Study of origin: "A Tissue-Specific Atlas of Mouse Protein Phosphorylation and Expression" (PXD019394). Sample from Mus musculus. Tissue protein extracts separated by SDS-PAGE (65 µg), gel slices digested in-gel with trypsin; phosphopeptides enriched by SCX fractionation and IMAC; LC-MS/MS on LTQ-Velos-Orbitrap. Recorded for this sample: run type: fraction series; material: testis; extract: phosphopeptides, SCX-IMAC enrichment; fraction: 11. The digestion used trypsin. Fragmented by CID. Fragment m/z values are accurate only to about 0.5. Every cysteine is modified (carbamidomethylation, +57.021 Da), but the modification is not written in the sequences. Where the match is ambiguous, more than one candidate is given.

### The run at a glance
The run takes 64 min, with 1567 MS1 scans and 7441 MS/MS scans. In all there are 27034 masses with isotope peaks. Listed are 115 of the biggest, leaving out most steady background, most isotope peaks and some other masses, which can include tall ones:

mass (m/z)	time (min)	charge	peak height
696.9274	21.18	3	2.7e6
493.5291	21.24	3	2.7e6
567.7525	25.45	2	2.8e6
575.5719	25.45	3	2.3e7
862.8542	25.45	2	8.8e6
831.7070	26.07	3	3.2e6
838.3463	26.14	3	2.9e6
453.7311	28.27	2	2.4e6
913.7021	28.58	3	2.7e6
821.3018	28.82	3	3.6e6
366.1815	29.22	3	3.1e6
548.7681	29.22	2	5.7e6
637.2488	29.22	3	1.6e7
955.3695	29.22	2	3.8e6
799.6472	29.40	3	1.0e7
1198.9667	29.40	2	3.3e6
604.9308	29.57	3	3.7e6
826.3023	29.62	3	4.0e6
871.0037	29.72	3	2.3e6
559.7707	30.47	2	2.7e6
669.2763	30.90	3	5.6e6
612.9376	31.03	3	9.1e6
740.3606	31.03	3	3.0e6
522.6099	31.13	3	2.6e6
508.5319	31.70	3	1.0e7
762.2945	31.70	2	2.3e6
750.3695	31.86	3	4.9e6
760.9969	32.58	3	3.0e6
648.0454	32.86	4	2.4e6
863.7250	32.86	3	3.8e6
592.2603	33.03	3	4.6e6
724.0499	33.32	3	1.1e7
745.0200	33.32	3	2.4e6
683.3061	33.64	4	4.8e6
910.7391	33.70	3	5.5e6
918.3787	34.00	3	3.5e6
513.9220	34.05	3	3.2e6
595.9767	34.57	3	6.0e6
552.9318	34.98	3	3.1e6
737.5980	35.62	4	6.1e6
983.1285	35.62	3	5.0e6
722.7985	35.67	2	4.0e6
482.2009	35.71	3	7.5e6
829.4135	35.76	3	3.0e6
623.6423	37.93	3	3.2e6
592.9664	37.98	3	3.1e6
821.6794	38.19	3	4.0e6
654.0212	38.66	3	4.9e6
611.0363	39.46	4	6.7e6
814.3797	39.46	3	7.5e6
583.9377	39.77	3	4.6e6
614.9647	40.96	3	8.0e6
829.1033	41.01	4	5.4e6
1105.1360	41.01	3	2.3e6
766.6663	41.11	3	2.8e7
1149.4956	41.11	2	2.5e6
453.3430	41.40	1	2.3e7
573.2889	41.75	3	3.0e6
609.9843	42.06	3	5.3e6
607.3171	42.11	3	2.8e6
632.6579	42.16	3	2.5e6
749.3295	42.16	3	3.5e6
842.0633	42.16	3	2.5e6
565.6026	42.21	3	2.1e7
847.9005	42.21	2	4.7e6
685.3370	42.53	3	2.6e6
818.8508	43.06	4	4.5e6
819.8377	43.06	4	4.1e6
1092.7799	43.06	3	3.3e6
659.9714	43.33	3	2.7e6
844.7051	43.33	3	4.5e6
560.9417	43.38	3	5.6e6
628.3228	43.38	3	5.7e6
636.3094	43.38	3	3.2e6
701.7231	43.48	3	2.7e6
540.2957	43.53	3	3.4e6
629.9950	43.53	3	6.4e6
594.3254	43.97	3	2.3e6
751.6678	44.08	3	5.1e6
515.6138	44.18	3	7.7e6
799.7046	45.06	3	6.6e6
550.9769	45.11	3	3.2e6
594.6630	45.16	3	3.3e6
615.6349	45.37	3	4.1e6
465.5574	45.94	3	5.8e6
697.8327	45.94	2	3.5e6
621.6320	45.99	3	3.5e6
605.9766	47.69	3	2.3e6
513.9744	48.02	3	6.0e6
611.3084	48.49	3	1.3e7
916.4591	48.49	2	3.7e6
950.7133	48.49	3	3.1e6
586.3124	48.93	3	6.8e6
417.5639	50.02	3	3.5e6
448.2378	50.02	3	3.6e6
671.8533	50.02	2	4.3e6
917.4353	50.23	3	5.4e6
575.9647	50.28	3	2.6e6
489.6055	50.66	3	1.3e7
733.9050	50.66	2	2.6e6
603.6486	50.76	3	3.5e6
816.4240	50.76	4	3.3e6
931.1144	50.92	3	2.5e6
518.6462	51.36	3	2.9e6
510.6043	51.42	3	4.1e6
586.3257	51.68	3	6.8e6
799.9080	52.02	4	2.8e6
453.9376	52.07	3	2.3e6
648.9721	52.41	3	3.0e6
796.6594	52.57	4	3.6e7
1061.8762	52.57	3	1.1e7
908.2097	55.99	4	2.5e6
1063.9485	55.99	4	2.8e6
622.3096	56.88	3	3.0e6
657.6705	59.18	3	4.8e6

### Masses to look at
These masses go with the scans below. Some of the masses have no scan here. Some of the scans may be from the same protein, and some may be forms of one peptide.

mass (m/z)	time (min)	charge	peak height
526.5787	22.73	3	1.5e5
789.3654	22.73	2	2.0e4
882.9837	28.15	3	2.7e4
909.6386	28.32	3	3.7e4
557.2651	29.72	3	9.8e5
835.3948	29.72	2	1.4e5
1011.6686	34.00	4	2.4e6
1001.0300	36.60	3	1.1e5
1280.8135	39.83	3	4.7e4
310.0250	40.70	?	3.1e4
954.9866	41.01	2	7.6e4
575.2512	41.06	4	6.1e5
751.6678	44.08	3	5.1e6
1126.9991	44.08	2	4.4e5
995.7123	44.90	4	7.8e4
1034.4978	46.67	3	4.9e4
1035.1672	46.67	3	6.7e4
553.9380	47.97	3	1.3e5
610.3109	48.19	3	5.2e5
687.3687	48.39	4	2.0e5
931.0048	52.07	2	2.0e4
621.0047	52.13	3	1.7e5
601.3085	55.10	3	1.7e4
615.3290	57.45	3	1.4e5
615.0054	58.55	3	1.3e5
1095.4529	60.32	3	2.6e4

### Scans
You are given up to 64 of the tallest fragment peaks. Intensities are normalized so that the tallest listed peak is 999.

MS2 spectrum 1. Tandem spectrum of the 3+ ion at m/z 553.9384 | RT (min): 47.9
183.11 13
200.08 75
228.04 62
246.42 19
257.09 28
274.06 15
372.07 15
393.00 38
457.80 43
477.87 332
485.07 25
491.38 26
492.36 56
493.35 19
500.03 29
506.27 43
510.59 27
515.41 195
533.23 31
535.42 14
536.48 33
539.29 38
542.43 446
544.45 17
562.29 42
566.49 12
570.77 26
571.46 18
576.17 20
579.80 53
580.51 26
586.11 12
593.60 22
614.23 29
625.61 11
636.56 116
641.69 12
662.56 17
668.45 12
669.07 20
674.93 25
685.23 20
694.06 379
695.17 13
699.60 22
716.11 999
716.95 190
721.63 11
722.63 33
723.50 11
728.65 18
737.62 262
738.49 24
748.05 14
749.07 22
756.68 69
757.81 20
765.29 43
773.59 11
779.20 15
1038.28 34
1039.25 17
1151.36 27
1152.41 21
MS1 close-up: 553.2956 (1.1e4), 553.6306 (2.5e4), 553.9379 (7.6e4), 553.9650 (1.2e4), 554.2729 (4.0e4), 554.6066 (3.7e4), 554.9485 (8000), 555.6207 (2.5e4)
Peak labels: y4 (492.36), y8++ (457.80), y9++ (515.41), y10++ (579.80), y11++ (636.56), y12++ (694.06), y13++ (737.62), y9-H2O++ (506.27), y4 isotope (493.35)
Hits: {"WSDLEDHDGLVFVK": "99%"}

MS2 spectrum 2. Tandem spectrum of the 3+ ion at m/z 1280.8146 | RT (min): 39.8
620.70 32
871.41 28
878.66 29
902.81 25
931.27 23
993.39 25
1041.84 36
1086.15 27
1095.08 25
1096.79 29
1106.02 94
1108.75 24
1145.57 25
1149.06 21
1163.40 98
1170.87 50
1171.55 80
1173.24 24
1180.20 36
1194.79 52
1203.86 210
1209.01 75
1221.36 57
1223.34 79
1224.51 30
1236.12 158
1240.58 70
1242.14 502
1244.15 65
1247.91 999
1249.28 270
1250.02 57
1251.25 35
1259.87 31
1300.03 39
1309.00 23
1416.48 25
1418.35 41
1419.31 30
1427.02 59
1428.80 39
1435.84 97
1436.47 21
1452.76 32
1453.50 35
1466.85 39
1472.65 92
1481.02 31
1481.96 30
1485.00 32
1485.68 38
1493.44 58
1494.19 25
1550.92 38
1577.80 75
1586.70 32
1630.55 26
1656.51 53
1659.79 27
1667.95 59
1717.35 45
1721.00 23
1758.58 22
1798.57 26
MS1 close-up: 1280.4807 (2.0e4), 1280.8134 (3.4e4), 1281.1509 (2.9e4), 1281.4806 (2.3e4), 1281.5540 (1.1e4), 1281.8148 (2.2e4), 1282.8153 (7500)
Peak labels: y8 (993.39), y12 (1452.76), y18++ (1106.02), y19++ (1163.40), y21++ (1249.28), y24++ (1435.84), y27++ (1586.70), y32+++ (1203.86), y33+++ (1242.14), b17 (1758.58), b24++ (1309.00), y32-H3PO4+++ (1171.55), y33-H2O+++ (1236.12), b15-H3PO4 (1416.48), b22-H3PO4++ (1145.57), b24-H3PO4++ (1259.87), b27-H2O++ (1472.65), p-H3PO4+++ (1247.91)
Hits: {"DDAGAGT(+79.97)ADDEEDGDDEKEEKDNDDDDEENVFLK selected as M+1": "99%"}

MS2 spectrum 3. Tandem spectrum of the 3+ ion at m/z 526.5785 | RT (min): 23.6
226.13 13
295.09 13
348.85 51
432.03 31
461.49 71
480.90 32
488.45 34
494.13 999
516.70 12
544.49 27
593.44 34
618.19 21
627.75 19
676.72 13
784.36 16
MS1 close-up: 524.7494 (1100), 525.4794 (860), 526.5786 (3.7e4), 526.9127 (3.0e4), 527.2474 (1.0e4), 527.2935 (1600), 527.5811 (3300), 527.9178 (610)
Peak labels: y6++ (348.85), y8++ (480.90), y10++ (593.44), b2 (226.13), b5 (618.19), y10-H3PO4++ (544.49), b3-H3PO4 (295.09), b7-H3PO4 (784.36), p-H3PO4+++ (494.13)
Hits: {"KPS(+79.97)PQPS(+79.97)PPRQAK": "99%"}

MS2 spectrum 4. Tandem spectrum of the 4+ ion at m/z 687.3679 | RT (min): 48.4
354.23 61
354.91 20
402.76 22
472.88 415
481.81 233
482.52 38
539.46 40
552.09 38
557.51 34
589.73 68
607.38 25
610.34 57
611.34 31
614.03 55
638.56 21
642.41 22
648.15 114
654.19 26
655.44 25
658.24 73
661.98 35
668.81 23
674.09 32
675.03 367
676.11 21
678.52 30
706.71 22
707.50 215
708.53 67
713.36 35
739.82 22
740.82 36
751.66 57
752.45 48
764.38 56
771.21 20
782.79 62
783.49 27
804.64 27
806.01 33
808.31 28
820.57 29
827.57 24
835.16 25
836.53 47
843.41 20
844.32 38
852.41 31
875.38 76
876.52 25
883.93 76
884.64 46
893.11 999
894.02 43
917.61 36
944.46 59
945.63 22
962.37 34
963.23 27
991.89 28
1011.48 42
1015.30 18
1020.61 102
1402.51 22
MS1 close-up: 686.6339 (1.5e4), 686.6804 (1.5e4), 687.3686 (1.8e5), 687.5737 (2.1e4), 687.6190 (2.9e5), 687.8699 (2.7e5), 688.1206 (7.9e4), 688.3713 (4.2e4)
Peak labels: y5 (610.34), y6 (707.50), y7 (764.38), y9 (962.37), y9++ (481.81), b15++ (836.53), b16++ (893.11), b19++ (1020.61), b6-H3PO4 (607.38), b19-H3PO4+++ (648.15), b19-H2O+++ or b19-NH3+++ (675.03), y6 isotope (708.53)
Hits: {"SKS(+79.97)PPKVPIVIQDDSLPTGPPPQIR": "60%", "S(+79.97)KSPPKVPIVIQDDSLPTGPPPQIR": "25%"}
Positional isomers that this scan does not fully resolve.

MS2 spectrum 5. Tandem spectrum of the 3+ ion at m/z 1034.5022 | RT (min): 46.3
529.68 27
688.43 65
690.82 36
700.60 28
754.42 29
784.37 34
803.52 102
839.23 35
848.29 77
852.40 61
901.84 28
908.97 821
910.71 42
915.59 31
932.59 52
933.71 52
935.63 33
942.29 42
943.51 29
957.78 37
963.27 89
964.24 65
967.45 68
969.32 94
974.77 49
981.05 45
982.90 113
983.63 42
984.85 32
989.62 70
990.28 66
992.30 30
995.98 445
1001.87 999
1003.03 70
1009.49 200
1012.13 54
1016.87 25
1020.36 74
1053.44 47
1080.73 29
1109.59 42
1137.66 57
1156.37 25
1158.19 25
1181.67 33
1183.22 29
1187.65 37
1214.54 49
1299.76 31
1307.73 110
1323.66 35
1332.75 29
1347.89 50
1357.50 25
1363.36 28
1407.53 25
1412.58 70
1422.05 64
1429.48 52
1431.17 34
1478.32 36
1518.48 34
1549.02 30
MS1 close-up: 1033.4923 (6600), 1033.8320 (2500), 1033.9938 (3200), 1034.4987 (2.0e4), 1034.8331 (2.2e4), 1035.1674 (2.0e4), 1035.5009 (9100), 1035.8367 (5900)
Peak labels: y6 (688.43), y12 (1407.53), y15++ (852.40), y16++ (932.59), y17++ (982.90), y23++ (1323.66), b10 (1137.66), b26++ (1478.32), y9-NH3 (1053.44), y15-H3PO4++ (803.52), b18-H3PO4++ (967.45), b26-H3PO4++ (1429.48), p-H3PO4+++ (1001.87)
Hits: {"LKLTRPESLVTCPAQGS(+79.97)LQSS(+79.97)PAMEIK": "80%", "LKLTRPESLVTCPAQGS(+79.97)LQS(+79.97)SPAMEIK": "10%"}
Positional isomers that this scan does not fully resolve.

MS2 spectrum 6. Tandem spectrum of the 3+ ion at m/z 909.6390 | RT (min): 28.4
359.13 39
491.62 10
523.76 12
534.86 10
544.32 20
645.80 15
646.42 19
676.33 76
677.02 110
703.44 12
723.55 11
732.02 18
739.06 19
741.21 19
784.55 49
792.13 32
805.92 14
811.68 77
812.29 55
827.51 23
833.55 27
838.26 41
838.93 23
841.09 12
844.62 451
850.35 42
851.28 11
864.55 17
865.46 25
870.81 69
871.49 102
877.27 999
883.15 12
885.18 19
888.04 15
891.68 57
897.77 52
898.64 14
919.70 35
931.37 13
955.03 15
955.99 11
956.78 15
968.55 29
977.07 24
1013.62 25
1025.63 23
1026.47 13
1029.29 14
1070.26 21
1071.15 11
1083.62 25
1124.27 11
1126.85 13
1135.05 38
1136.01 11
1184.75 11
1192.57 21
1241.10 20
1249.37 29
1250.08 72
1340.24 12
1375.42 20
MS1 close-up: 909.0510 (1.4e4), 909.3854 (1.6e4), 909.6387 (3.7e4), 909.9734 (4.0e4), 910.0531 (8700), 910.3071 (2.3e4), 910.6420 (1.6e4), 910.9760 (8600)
Peak labels: y3 (359.13), y16++ (968.55), b5 (677.02), y17-H3PO4++ (977.07), p-H3PO4+++ (877.27)
Hits: {"GRS(+79.97)T(+79.97)DDYS(+79.97)EADEDDEEEGKPSR": "75%", "GRS(+79.97)T(+79.97)DDY(+79.97)SEADEDDEEEGKPSR": "10%", "something else": "15%"}
Positional isomers that this scan does not fully resolve.

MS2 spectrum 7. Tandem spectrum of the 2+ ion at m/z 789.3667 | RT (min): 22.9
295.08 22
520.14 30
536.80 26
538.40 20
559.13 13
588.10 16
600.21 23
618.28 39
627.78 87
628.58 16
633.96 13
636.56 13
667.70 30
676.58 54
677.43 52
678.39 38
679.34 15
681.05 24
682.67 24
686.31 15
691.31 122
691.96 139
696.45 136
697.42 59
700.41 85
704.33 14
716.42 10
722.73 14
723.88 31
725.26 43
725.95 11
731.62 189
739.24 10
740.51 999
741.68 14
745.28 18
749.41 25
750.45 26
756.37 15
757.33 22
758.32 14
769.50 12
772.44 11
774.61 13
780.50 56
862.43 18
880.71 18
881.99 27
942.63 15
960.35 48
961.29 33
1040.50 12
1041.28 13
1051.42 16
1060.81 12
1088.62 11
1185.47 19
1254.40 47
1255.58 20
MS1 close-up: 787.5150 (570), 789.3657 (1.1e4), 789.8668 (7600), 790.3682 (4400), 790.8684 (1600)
Peak labels: none
Hits: unknown

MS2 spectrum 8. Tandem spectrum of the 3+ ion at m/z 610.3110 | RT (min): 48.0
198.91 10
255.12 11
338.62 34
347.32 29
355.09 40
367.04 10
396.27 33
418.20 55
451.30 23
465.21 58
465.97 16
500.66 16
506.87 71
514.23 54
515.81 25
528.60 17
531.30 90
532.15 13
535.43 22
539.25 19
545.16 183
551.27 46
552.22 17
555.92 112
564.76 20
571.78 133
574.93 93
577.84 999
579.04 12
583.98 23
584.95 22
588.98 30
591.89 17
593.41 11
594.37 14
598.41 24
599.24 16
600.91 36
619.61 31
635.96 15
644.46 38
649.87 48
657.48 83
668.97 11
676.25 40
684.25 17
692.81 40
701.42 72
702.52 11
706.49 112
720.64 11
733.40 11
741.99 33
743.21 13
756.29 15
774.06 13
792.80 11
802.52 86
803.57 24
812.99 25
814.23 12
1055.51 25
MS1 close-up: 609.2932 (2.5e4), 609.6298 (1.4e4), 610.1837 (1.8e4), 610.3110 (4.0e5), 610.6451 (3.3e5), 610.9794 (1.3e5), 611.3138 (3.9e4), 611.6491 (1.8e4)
Peak labels: none
Hits: not identified

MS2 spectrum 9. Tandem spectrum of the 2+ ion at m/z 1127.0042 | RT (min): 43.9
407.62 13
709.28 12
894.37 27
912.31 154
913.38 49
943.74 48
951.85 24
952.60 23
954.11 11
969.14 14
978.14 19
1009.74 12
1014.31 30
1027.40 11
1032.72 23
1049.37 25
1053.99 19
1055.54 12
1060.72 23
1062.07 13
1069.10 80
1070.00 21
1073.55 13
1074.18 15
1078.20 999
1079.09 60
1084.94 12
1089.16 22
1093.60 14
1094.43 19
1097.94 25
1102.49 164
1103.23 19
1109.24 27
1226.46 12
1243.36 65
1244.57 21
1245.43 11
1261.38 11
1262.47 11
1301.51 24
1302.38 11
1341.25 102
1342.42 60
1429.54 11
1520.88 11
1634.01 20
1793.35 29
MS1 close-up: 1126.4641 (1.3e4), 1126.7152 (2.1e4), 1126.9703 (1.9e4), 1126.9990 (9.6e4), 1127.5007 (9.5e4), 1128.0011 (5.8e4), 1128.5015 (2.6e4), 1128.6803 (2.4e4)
Peak labels: y9 (912.31), y17++ (943.74), b11 (1341.25), b15 (1793.35), y9-H2O (894.37), b11-H3PO4 (1243.36), p-H3PO4++ (1078.20), y9 isotope (913.38), b11 isotope (1342.42)
Hits: {"SIS(+79.97)HDSVFCLDPEPEKGAGK": "50%", "S(+79.97)ISHDSVFCLDPEPEKGAGK": "30%", "something else": "20%"}
Positional isomers that this scan does not fully resolve.

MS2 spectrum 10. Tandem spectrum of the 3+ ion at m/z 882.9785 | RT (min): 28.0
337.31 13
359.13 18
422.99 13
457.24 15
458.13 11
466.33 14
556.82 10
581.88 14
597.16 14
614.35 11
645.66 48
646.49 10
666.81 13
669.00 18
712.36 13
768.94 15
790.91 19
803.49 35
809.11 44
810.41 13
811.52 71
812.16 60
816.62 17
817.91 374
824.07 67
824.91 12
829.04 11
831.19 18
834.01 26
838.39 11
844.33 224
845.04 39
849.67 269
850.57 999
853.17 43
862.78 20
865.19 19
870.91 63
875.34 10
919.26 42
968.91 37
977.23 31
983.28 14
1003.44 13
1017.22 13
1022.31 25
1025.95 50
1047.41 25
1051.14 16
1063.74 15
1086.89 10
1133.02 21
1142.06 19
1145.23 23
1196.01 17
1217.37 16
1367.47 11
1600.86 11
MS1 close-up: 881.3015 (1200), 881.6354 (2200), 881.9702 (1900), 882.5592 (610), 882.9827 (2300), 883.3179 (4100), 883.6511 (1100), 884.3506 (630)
Peak labels: y11++ (645.66), y14++ (803.49), y17++ (1025.95), y20+++ (812.16), b19++ (1145.23), y16-H3PO4++ (919.26), y17-H3PO4++ (977.23), b14-H2O++ (849.67), p-H3PO4+++ (850.57)
Hits: {"GRS(+79.97)TDDYS(+79.97)EADEDDEEEGKPSR": "70%", "GRST(+79.97)DDYS(+79.97)EADEDDEEEGKPSR": "15%", "something else": "15%"}
Positional isomers that this scan does not fully resolve.

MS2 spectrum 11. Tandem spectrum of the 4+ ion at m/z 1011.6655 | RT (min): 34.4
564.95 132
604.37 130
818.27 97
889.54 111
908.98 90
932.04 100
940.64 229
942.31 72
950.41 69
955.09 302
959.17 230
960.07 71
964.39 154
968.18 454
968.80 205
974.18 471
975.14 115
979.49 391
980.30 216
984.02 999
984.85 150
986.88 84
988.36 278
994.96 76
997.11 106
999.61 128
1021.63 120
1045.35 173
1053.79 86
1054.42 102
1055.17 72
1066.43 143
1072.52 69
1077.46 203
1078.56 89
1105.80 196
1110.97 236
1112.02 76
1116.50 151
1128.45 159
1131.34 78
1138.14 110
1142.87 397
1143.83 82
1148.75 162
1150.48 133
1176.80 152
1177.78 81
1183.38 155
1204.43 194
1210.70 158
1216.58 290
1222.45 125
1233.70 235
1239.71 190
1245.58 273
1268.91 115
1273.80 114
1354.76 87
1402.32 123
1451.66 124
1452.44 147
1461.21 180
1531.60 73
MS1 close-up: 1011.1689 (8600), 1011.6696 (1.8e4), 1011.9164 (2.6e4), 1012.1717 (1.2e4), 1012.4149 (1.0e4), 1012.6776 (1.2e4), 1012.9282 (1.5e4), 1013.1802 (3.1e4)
Peak labels: none
Hits: no confident match

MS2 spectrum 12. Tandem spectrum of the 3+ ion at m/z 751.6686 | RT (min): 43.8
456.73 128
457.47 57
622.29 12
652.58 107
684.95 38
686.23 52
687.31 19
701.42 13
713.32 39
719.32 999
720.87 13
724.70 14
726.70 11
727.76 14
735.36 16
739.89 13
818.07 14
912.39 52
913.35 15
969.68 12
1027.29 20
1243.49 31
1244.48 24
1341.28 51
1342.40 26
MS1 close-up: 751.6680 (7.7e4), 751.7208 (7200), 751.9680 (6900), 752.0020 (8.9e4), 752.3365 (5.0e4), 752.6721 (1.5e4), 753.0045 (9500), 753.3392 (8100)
Peak labels: y7 (686.23), y9++ (456.73), y10 (1027.29), b11 (1341.28), b11-H3PO4 (1243.49), y18-H2O+++ or y18-NH3+++ (652.58), p-H3PO4+++ (719.32), y7 isotope (687.31), b11-H3PO4 isotope (1244.48), b11 isotope (1342.40)
Hits: {"S(+79.97)ISHDSVFCLDPEPEKGAGK": "45%", "SIS(+79.97)HDSVFCLDPEPEKGAGK": "25%", "SISHDS(+79.97)VFCLDPEPEKGAGK": "20%"}
Positional isomers that this scan does not fully resolve.

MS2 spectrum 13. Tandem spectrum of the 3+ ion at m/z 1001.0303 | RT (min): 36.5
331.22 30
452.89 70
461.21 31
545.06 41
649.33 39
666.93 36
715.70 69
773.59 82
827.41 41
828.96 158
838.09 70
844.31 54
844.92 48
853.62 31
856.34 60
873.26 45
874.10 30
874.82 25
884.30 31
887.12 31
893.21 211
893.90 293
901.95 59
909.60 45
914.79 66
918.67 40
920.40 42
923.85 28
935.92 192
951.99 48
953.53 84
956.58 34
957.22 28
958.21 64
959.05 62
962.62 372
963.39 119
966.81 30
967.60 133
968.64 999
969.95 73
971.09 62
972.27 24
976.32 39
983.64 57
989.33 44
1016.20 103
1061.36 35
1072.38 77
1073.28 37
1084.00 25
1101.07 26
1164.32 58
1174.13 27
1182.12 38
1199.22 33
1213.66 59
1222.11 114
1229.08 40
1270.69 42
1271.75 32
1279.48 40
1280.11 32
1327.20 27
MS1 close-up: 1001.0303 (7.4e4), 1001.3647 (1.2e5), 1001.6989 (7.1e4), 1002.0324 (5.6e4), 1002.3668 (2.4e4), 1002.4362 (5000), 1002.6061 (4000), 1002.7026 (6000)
Peak labels: y2 (331.22), y12++ (773.59), y14++ (901.95), y16++ (1016.20), b5 (461.21), y11-H3PO4++ (666.93), y13-H2O++ (828.96), y15-H3PO4++ (909.60), y20-H3PO4++ (1222.11), y21-H3PO4++ (1279.48), b9-H3PO4 (873.26), y14-H2O++ or y14-NH3++ (893.21), p-H3PO4+++ (968.64), b9-H3PO4 isotope (874.10)
Hits: {"SGSNDDS(+79.97)DIDIQEDDES(+79.97)DSELEDRR": "70%", "SGSNDDS(+79.97)DIDIQEDDESDS(+79.97)ELEDRR": "25%"}
Positional isomers that this scan does not fully resolve.

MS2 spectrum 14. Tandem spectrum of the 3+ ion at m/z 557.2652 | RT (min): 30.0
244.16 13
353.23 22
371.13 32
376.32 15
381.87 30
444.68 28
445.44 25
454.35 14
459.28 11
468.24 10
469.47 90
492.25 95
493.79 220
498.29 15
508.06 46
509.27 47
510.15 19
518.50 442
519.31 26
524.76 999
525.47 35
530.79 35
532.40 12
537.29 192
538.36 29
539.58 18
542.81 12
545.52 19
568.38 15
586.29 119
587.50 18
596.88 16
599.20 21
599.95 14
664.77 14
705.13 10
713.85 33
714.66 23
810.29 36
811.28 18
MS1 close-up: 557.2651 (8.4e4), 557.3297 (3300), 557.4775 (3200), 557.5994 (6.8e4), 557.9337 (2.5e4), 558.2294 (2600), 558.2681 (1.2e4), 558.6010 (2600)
Peak labels: y5 (586.29), y7 (810.29), y9++ (518.50), y12++ (713.85), y9-H2O++ (509.27), b5-H3PO4 (537.29), b7-H3PO4++ (381.87), b9-H3PO4++ (493.79), b11-H3PO4++ (599.20), y9-H3PO4++ or y8++ (469.47), p-H3PO4+++ (524.76), b5-H3PO4 isotope (538.36), y7 isotope (811.28)
Hits: {"SRPLT(+79.97)PKGS(+79.97)PLSNR": "98%"}

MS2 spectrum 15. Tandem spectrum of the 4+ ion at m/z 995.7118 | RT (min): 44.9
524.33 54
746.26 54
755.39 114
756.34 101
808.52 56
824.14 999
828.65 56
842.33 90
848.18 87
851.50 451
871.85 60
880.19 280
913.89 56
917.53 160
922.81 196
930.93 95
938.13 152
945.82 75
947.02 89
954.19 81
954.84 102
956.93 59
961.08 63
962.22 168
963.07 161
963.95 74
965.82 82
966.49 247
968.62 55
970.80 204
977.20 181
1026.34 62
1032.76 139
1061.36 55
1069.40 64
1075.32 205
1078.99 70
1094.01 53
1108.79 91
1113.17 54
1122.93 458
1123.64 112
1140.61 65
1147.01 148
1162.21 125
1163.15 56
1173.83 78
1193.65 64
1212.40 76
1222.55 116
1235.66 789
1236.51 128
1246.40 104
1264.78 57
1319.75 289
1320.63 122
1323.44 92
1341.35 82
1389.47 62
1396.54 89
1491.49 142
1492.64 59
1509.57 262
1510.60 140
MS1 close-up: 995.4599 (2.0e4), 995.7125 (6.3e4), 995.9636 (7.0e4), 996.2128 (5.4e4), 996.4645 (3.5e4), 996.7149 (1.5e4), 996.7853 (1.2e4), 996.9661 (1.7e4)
Peak labels: y9 (1026.34), y21++ (1122.93), y23++ (1235.66), y23+++ (824.14), y25++ (1319.75), y25+++ (880.19), y30+++ (1075.32), y35+++ (1246.40), b14 (1509.57), b14++ (755.39), b20++ (1061.36), b5-H2O (524.33), b14 isotope (1510.60)
Hits: {"ELADIDVEAQKEPAPQPTSTDVAESMISGPSPHCEDK selected as M+1": "90%"}

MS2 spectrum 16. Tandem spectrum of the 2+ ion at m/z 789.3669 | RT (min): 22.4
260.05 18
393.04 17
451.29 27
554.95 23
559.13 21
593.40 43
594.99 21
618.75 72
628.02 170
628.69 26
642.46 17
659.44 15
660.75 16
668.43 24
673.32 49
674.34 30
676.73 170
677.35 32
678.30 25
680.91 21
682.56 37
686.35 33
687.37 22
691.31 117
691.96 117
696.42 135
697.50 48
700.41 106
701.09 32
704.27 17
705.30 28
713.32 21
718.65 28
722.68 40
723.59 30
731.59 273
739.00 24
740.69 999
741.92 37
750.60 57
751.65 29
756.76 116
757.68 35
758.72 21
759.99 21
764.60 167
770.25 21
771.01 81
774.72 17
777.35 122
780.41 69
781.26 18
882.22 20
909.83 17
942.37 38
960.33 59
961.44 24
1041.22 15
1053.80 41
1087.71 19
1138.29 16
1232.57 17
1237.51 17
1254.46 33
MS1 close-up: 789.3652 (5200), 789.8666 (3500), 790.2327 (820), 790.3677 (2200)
Peak labels: none
Hits: not identified

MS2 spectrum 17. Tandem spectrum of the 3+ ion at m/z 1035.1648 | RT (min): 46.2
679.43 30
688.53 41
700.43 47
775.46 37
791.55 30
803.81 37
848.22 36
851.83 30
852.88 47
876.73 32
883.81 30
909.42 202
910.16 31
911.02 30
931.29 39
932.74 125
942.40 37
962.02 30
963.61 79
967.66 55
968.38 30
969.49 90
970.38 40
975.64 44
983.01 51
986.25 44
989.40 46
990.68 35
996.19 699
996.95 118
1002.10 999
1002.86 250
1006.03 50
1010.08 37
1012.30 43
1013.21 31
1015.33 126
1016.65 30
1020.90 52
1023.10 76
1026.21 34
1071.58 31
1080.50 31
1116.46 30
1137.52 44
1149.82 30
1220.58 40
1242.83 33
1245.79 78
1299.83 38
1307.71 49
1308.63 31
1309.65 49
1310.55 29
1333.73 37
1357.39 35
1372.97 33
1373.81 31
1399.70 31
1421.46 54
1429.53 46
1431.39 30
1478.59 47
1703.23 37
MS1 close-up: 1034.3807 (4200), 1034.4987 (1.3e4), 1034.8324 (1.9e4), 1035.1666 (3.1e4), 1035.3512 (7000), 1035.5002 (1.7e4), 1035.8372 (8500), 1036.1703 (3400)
Peak labels: y8 (942.40), y16++ (932.74), y17++ (983.01), b15++ (848.22), b18++ (1016.65), y12-H3PO4 (1309.65), b18-H3PO4++ (967.66), b23-H3PO4++ (1242.83), b25-H3PO4++ (1372.97), b26-H3PO4++ (1429.53), p-H3PO4+++ (1002.10), y12-H3PO4 isotope (1310.55)
Hits: {"LKLTRPESLVTCPAQGS(+79.97)LQSS(+79.97)PAMEIK selected as M+2": "35%", "LKLTRPESLVTCPAQGS(+79.97)LQ(+0.98)S(+79.97)SPAMEIK selected as M+1": "30%", "LKLTRPESLVTCPAQGS(+79.97)LQS(+79.97)SPAMEIK selected as M+2": "25%"}

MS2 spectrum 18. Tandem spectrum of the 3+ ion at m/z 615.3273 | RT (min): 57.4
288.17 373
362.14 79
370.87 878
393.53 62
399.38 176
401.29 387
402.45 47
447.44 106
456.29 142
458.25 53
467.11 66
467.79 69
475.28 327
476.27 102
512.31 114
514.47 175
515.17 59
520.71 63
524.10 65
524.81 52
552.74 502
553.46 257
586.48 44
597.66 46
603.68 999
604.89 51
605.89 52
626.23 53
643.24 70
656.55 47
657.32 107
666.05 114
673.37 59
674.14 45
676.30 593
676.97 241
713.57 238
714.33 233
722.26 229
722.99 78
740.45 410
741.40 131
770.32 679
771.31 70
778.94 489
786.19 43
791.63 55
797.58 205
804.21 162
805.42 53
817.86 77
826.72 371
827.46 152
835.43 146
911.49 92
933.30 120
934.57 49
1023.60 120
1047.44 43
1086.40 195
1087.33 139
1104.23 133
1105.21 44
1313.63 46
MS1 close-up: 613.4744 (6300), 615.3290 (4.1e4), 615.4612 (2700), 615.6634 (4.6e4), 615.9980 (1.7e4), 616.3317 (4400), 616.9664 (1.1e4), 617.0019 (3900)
Peak labels: y2 (288.17), y3 (401.29), y4 (514.47), y6 (740.45), y6++ (370.87), y7 (797.58), y7++ (399.38), y8 (911.49), y8++ (456.29), y9++ (520.71), y10++ (586.48), b3 (362.14), b4 (475.28), b6 (673.37), b8 (933.30), b9 (1047.44), b10++ (552.74), b12++ (666.05), b13++ (722.26), b14++ (778.94), b15++ (835.43), y8-H2O++ (447.44), y9-NH3 (1023.60), b12-NH3 (1313.63), b13-H2O++ (713.57), b15-H2O++ (826.72), y3 isotope (402.45), b4 isotope (476.27), y6 isotope (741.40)
Hits: {"(-17.03)-QLHIPTMENGPELILR": "99%"}

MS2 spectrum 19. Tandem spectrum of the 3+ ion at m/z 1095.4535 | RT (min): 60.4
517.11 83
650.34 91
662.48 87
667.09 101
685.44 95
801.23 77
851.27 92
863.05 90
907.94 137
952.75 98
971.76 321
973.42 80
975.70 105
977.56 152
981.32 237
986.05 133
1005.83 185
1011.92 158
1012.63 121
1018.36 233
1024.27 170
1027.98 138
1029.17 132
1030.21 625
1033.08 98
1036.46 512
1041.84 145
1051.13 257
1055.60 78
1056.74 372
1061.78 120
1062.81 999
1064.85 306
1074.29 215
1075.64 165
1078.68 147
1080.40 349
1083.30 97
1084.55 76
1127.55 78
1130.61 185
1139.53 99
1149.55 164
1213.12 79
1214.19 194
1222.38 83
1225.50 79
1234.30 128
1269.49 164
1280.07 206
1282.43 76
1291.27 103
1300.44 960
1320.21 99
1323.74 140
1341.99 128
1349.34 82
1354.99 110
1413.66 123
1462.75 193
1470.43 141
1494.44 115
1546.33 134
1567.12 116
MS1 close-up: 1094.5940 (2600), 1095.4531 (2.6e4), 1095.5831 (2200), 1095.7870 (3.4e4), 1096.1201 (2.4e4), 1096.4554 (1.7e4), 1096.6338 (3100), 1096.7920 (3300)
Peak labels: none
Hits: no confident match

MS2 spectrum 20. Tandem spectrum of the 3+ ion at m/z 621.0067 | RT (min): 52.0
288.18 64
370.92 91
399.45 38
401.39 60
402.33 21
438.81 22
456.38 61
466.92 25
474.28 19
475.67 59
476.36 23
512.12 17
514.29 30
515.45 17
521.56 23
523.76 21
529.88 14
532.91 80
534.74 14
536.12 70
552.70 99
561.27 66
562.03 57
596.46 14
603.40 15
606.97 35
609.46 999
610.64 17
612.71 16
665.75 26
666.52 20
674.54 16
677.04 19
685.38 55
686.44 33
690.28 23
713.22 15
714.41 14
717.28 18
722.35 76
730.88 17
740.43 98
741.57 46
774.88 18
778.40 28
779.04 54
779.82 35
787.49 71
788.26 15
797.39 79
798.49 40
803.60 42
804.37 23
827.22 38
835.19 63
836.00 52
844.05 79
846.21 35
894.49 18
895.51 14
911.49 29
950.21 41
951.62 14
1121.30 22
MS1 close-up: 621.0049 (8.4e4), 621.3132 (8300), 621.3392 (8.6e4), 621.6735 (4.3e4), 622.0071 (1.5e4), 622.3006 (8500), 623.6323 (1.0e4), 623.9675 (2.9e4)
Relative to scan 18, the neutral mass is about 17.04 Da heavier. Shared peaks include that scan's y2, y3, y4, y6, y6++, y7, y8 and y8++. Moved by the same mass, divided by the ion's charge: that scan's b6 to 690.28, b14++ to 787.49, b15++ to 844.05.
Peak labels: y2 (288.18), y3 (401.39), y4 (514.29), y6 (740.43), y6++ (370.92), y7 (797.39), y8 (911.49), y8++ (456.38), y12++ (685.38), b6 (690.28), b8++ (475.67), b9++ (532.91), b11++ (609.46), b14++ (787.49), b15++ (844.05), b10-NH3++ or b10-H2O++ (552.70), y3 isotope (402.33), y6 isotope (741.57), y7 isotope (798.49)
Hits: {"QLHIPTMENGPELILR": "99%"}

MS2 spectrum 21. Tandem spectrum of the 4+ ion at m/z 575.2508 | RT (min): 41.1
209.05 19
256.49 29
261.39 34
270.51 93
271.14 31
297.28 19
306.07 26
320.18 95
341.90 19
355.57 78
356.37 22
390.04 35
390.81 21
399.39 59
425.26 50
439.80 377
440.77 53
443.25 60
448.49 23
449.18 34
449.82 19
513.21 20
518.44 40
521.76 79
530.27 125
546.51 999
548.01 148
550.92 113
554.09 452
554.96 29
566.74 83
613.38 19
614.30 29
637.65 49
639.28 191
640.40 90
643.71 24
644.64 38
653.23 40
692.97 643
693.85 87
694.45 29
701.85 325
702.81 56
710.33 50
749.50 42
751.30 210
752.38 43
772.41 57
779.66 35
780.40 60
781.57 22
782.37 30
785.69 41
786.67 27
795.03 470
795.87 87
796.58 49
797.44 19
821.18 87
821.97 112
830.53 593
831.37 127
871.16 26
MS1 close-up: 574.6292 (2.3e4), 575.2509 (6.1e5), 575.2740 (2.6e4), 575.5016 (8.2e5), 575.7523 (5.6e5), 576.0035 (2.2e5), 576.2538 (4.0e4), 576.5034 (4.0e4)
Peak labels: y12++ (701.85), y13++ (751.30), y14++ (795.03), y15++ (830.53), b2 (209.05), b4 (443.25), b5++ (270.51), b6 (639.28), b6++ (320.18), b7 (710.33), b10++ (513.21), y12-H2O++ (692.97), y4-H2O or y14+++ (530.27), y4 or b11-H3PO4++ (548.01), y10++ or y15+++ (554.09), p-H3PO4++++ (550.92), b6 isotope (640.40)
Hits: {"HAFSPVASVES(+79.97)ASGETLHS(+79.97)PK": "45%", "HAFSPVASVESAS(+79.97)GETLHS(+79.97)PK": "20%", "HAFSPVASVESASGET(+79.97)LHS(+79.97)PK": "20%", "HAFSPVASVES(+79.97)AS(+79.97)GETLHSPK": "10%"}
Positional isomers that this scan does not fully resolve.

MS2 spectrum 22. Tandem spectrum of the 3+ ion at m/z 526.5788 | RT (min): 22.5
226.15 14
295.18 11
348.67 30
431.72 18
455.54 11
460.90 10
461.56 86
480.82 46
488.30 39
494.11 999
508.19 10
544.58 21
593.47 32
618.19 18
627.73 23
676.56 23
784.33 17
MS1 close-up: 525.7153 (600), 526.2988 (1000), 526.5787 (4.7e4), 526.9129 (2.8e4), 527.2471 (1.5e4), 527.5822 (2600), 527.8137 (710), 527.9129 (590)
Same precursor as scan 3. The peaks in common include scan 3's b2, y6++, y8++ and y10++.
Peak labels: y6++ (348.67), y8++ (480.82), y10++ (593.47), b2 (226.15), y11-H3PO4++ (627.73), y12-H3PO4++ (676.56), b3-H3PO4 (295.18), b7-H3PO4 (784.33), p-H3PO4+++ (494.11)
Hits: {"KPS(+79.97)PQPS(+79.97)PPRQAK": "99%"}

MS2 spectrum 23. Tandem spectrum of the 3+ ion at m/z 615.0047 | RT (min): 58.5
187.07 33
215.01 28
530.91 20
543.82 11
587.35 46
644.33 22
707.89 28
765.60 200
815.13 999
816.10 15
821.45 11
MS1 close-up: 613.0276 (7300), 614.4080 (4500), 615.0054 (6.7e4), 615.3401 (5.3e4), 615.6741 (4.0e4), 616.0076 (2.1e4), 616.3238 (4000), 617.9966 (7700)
Peak labels: y10++ (587.35), y11++ (644.33), y12++ (707.89), y13++ (765.60), y14++ (815.13), b2 (215.01), a2 (187.07)
Hits: {"TLVDQILSQTANDLRR": "90%"}

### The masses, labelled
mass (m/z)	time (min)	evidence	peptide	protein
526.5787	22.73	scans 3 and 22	KPS(+79.97)PQPS(+79.97)PPRQAK	Ccnk
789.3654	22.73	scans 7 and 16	unassigned	-
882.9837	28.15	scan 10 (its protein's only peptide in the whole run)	GRS(+79.97)TDDYS(+79.97)EADEDDEEEGKPSR (site uncertain)	Rsf1 (rests on one peptide)
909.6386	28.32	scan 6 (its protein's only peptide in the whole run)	GRS(+79.97)T(+79.97)DDYS(+79.97)EADEDDEEEGKPSR (site uncertain)	Rsf1 (rests on one peptide)
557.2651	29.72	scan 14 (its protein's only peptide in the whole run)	SRPLT(+79.97)PKGS(+79.97)PLSNR	Vrk3 (rests on one peptide)
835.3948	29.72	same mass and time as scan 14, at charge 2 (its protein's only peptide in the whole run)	SRPLT(+79.97)PKGS(+79.97)PLSNR	Vrk3 (rests on one peptide)
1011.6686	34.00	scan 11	unassigned	-
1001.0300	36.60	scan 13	SGSNDDS(+79.97)DIDIQEDDES(+79.97)DSELEDRR (site uncertain)	Cluap1
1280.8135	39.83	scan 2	DDAGAGT(+79.97)ADDEEDGDDEKEEKDNDDDDEENVFLK selected as M+1	Kiaa1210
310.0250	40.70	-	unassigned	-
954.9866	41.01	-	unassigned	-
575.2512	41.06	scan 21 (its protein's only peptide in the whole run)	HAFSPVASVES(+79.97)ASGETLHS(+79.97)PK (site uncertain)	Ahsg (rests on one peptide)
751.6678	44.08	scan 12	S(+79.97)ISHDSVFCLDPEPEKGAGK (site uncertain)	Kiaa1210
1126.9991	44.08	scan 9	SIS(+79.97)HDSVFCLDPEPEKGAGK (site uncertain)	Kiaa1210
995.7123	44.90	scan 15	ELADIDVEAQKEPAPQPTSTDVAESMISGPSPHCEDK selected as M+1	Kiaa1210
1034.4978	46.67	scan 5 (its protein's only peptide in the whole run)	LKLTRPESLVTCPAQGS(+79.97)LQSS(+79.97)PAMEIK (site uncertain)	Tcfl5 (rests on one peptide)
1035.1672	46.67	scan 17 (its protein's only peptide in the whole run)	LKLTRPESLVTCPAQGS(+79.97)LQSS(+79.97)PAMEIK selected as M+2 (modification uncertain)	Tcfl5 (rests on one peptide)
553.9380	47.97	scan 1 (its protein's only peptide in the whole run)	WSDLEDHDGLVFVK	Cers3 (rests on one peptide)
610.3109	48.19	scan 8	unassigned	-
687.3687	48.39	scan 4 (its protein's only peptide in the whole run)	SKS(+79.97)PPKVPIVIQDDSLPTGPPPQIR (site uncertain)	Szrd1 (rests on one peptide)
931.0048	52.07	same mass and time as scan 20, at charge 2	QLHIPTMENGPELILR	Bcat2
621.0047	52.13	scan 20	QLHIPTMENGPELILR	Bcat2
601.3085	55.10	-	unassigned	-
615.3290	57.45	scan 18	(-17.03)-QLHIPTMENGPELILR	Bcat2
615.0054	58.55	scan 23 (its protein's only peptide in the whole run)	TLVDQILSQTANDLRR	Tekt1 (rests on one peptide)
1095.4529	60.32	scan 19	unassigned	-

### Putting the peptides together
- Scans 2, 9, 12 and 15: 3 peptides of Acrosomal protein KIAA1210 (Kiaa1210, E9Q0C6). These scans cover residues 76-95, 364-400 and 543-576 of its 1637 residues.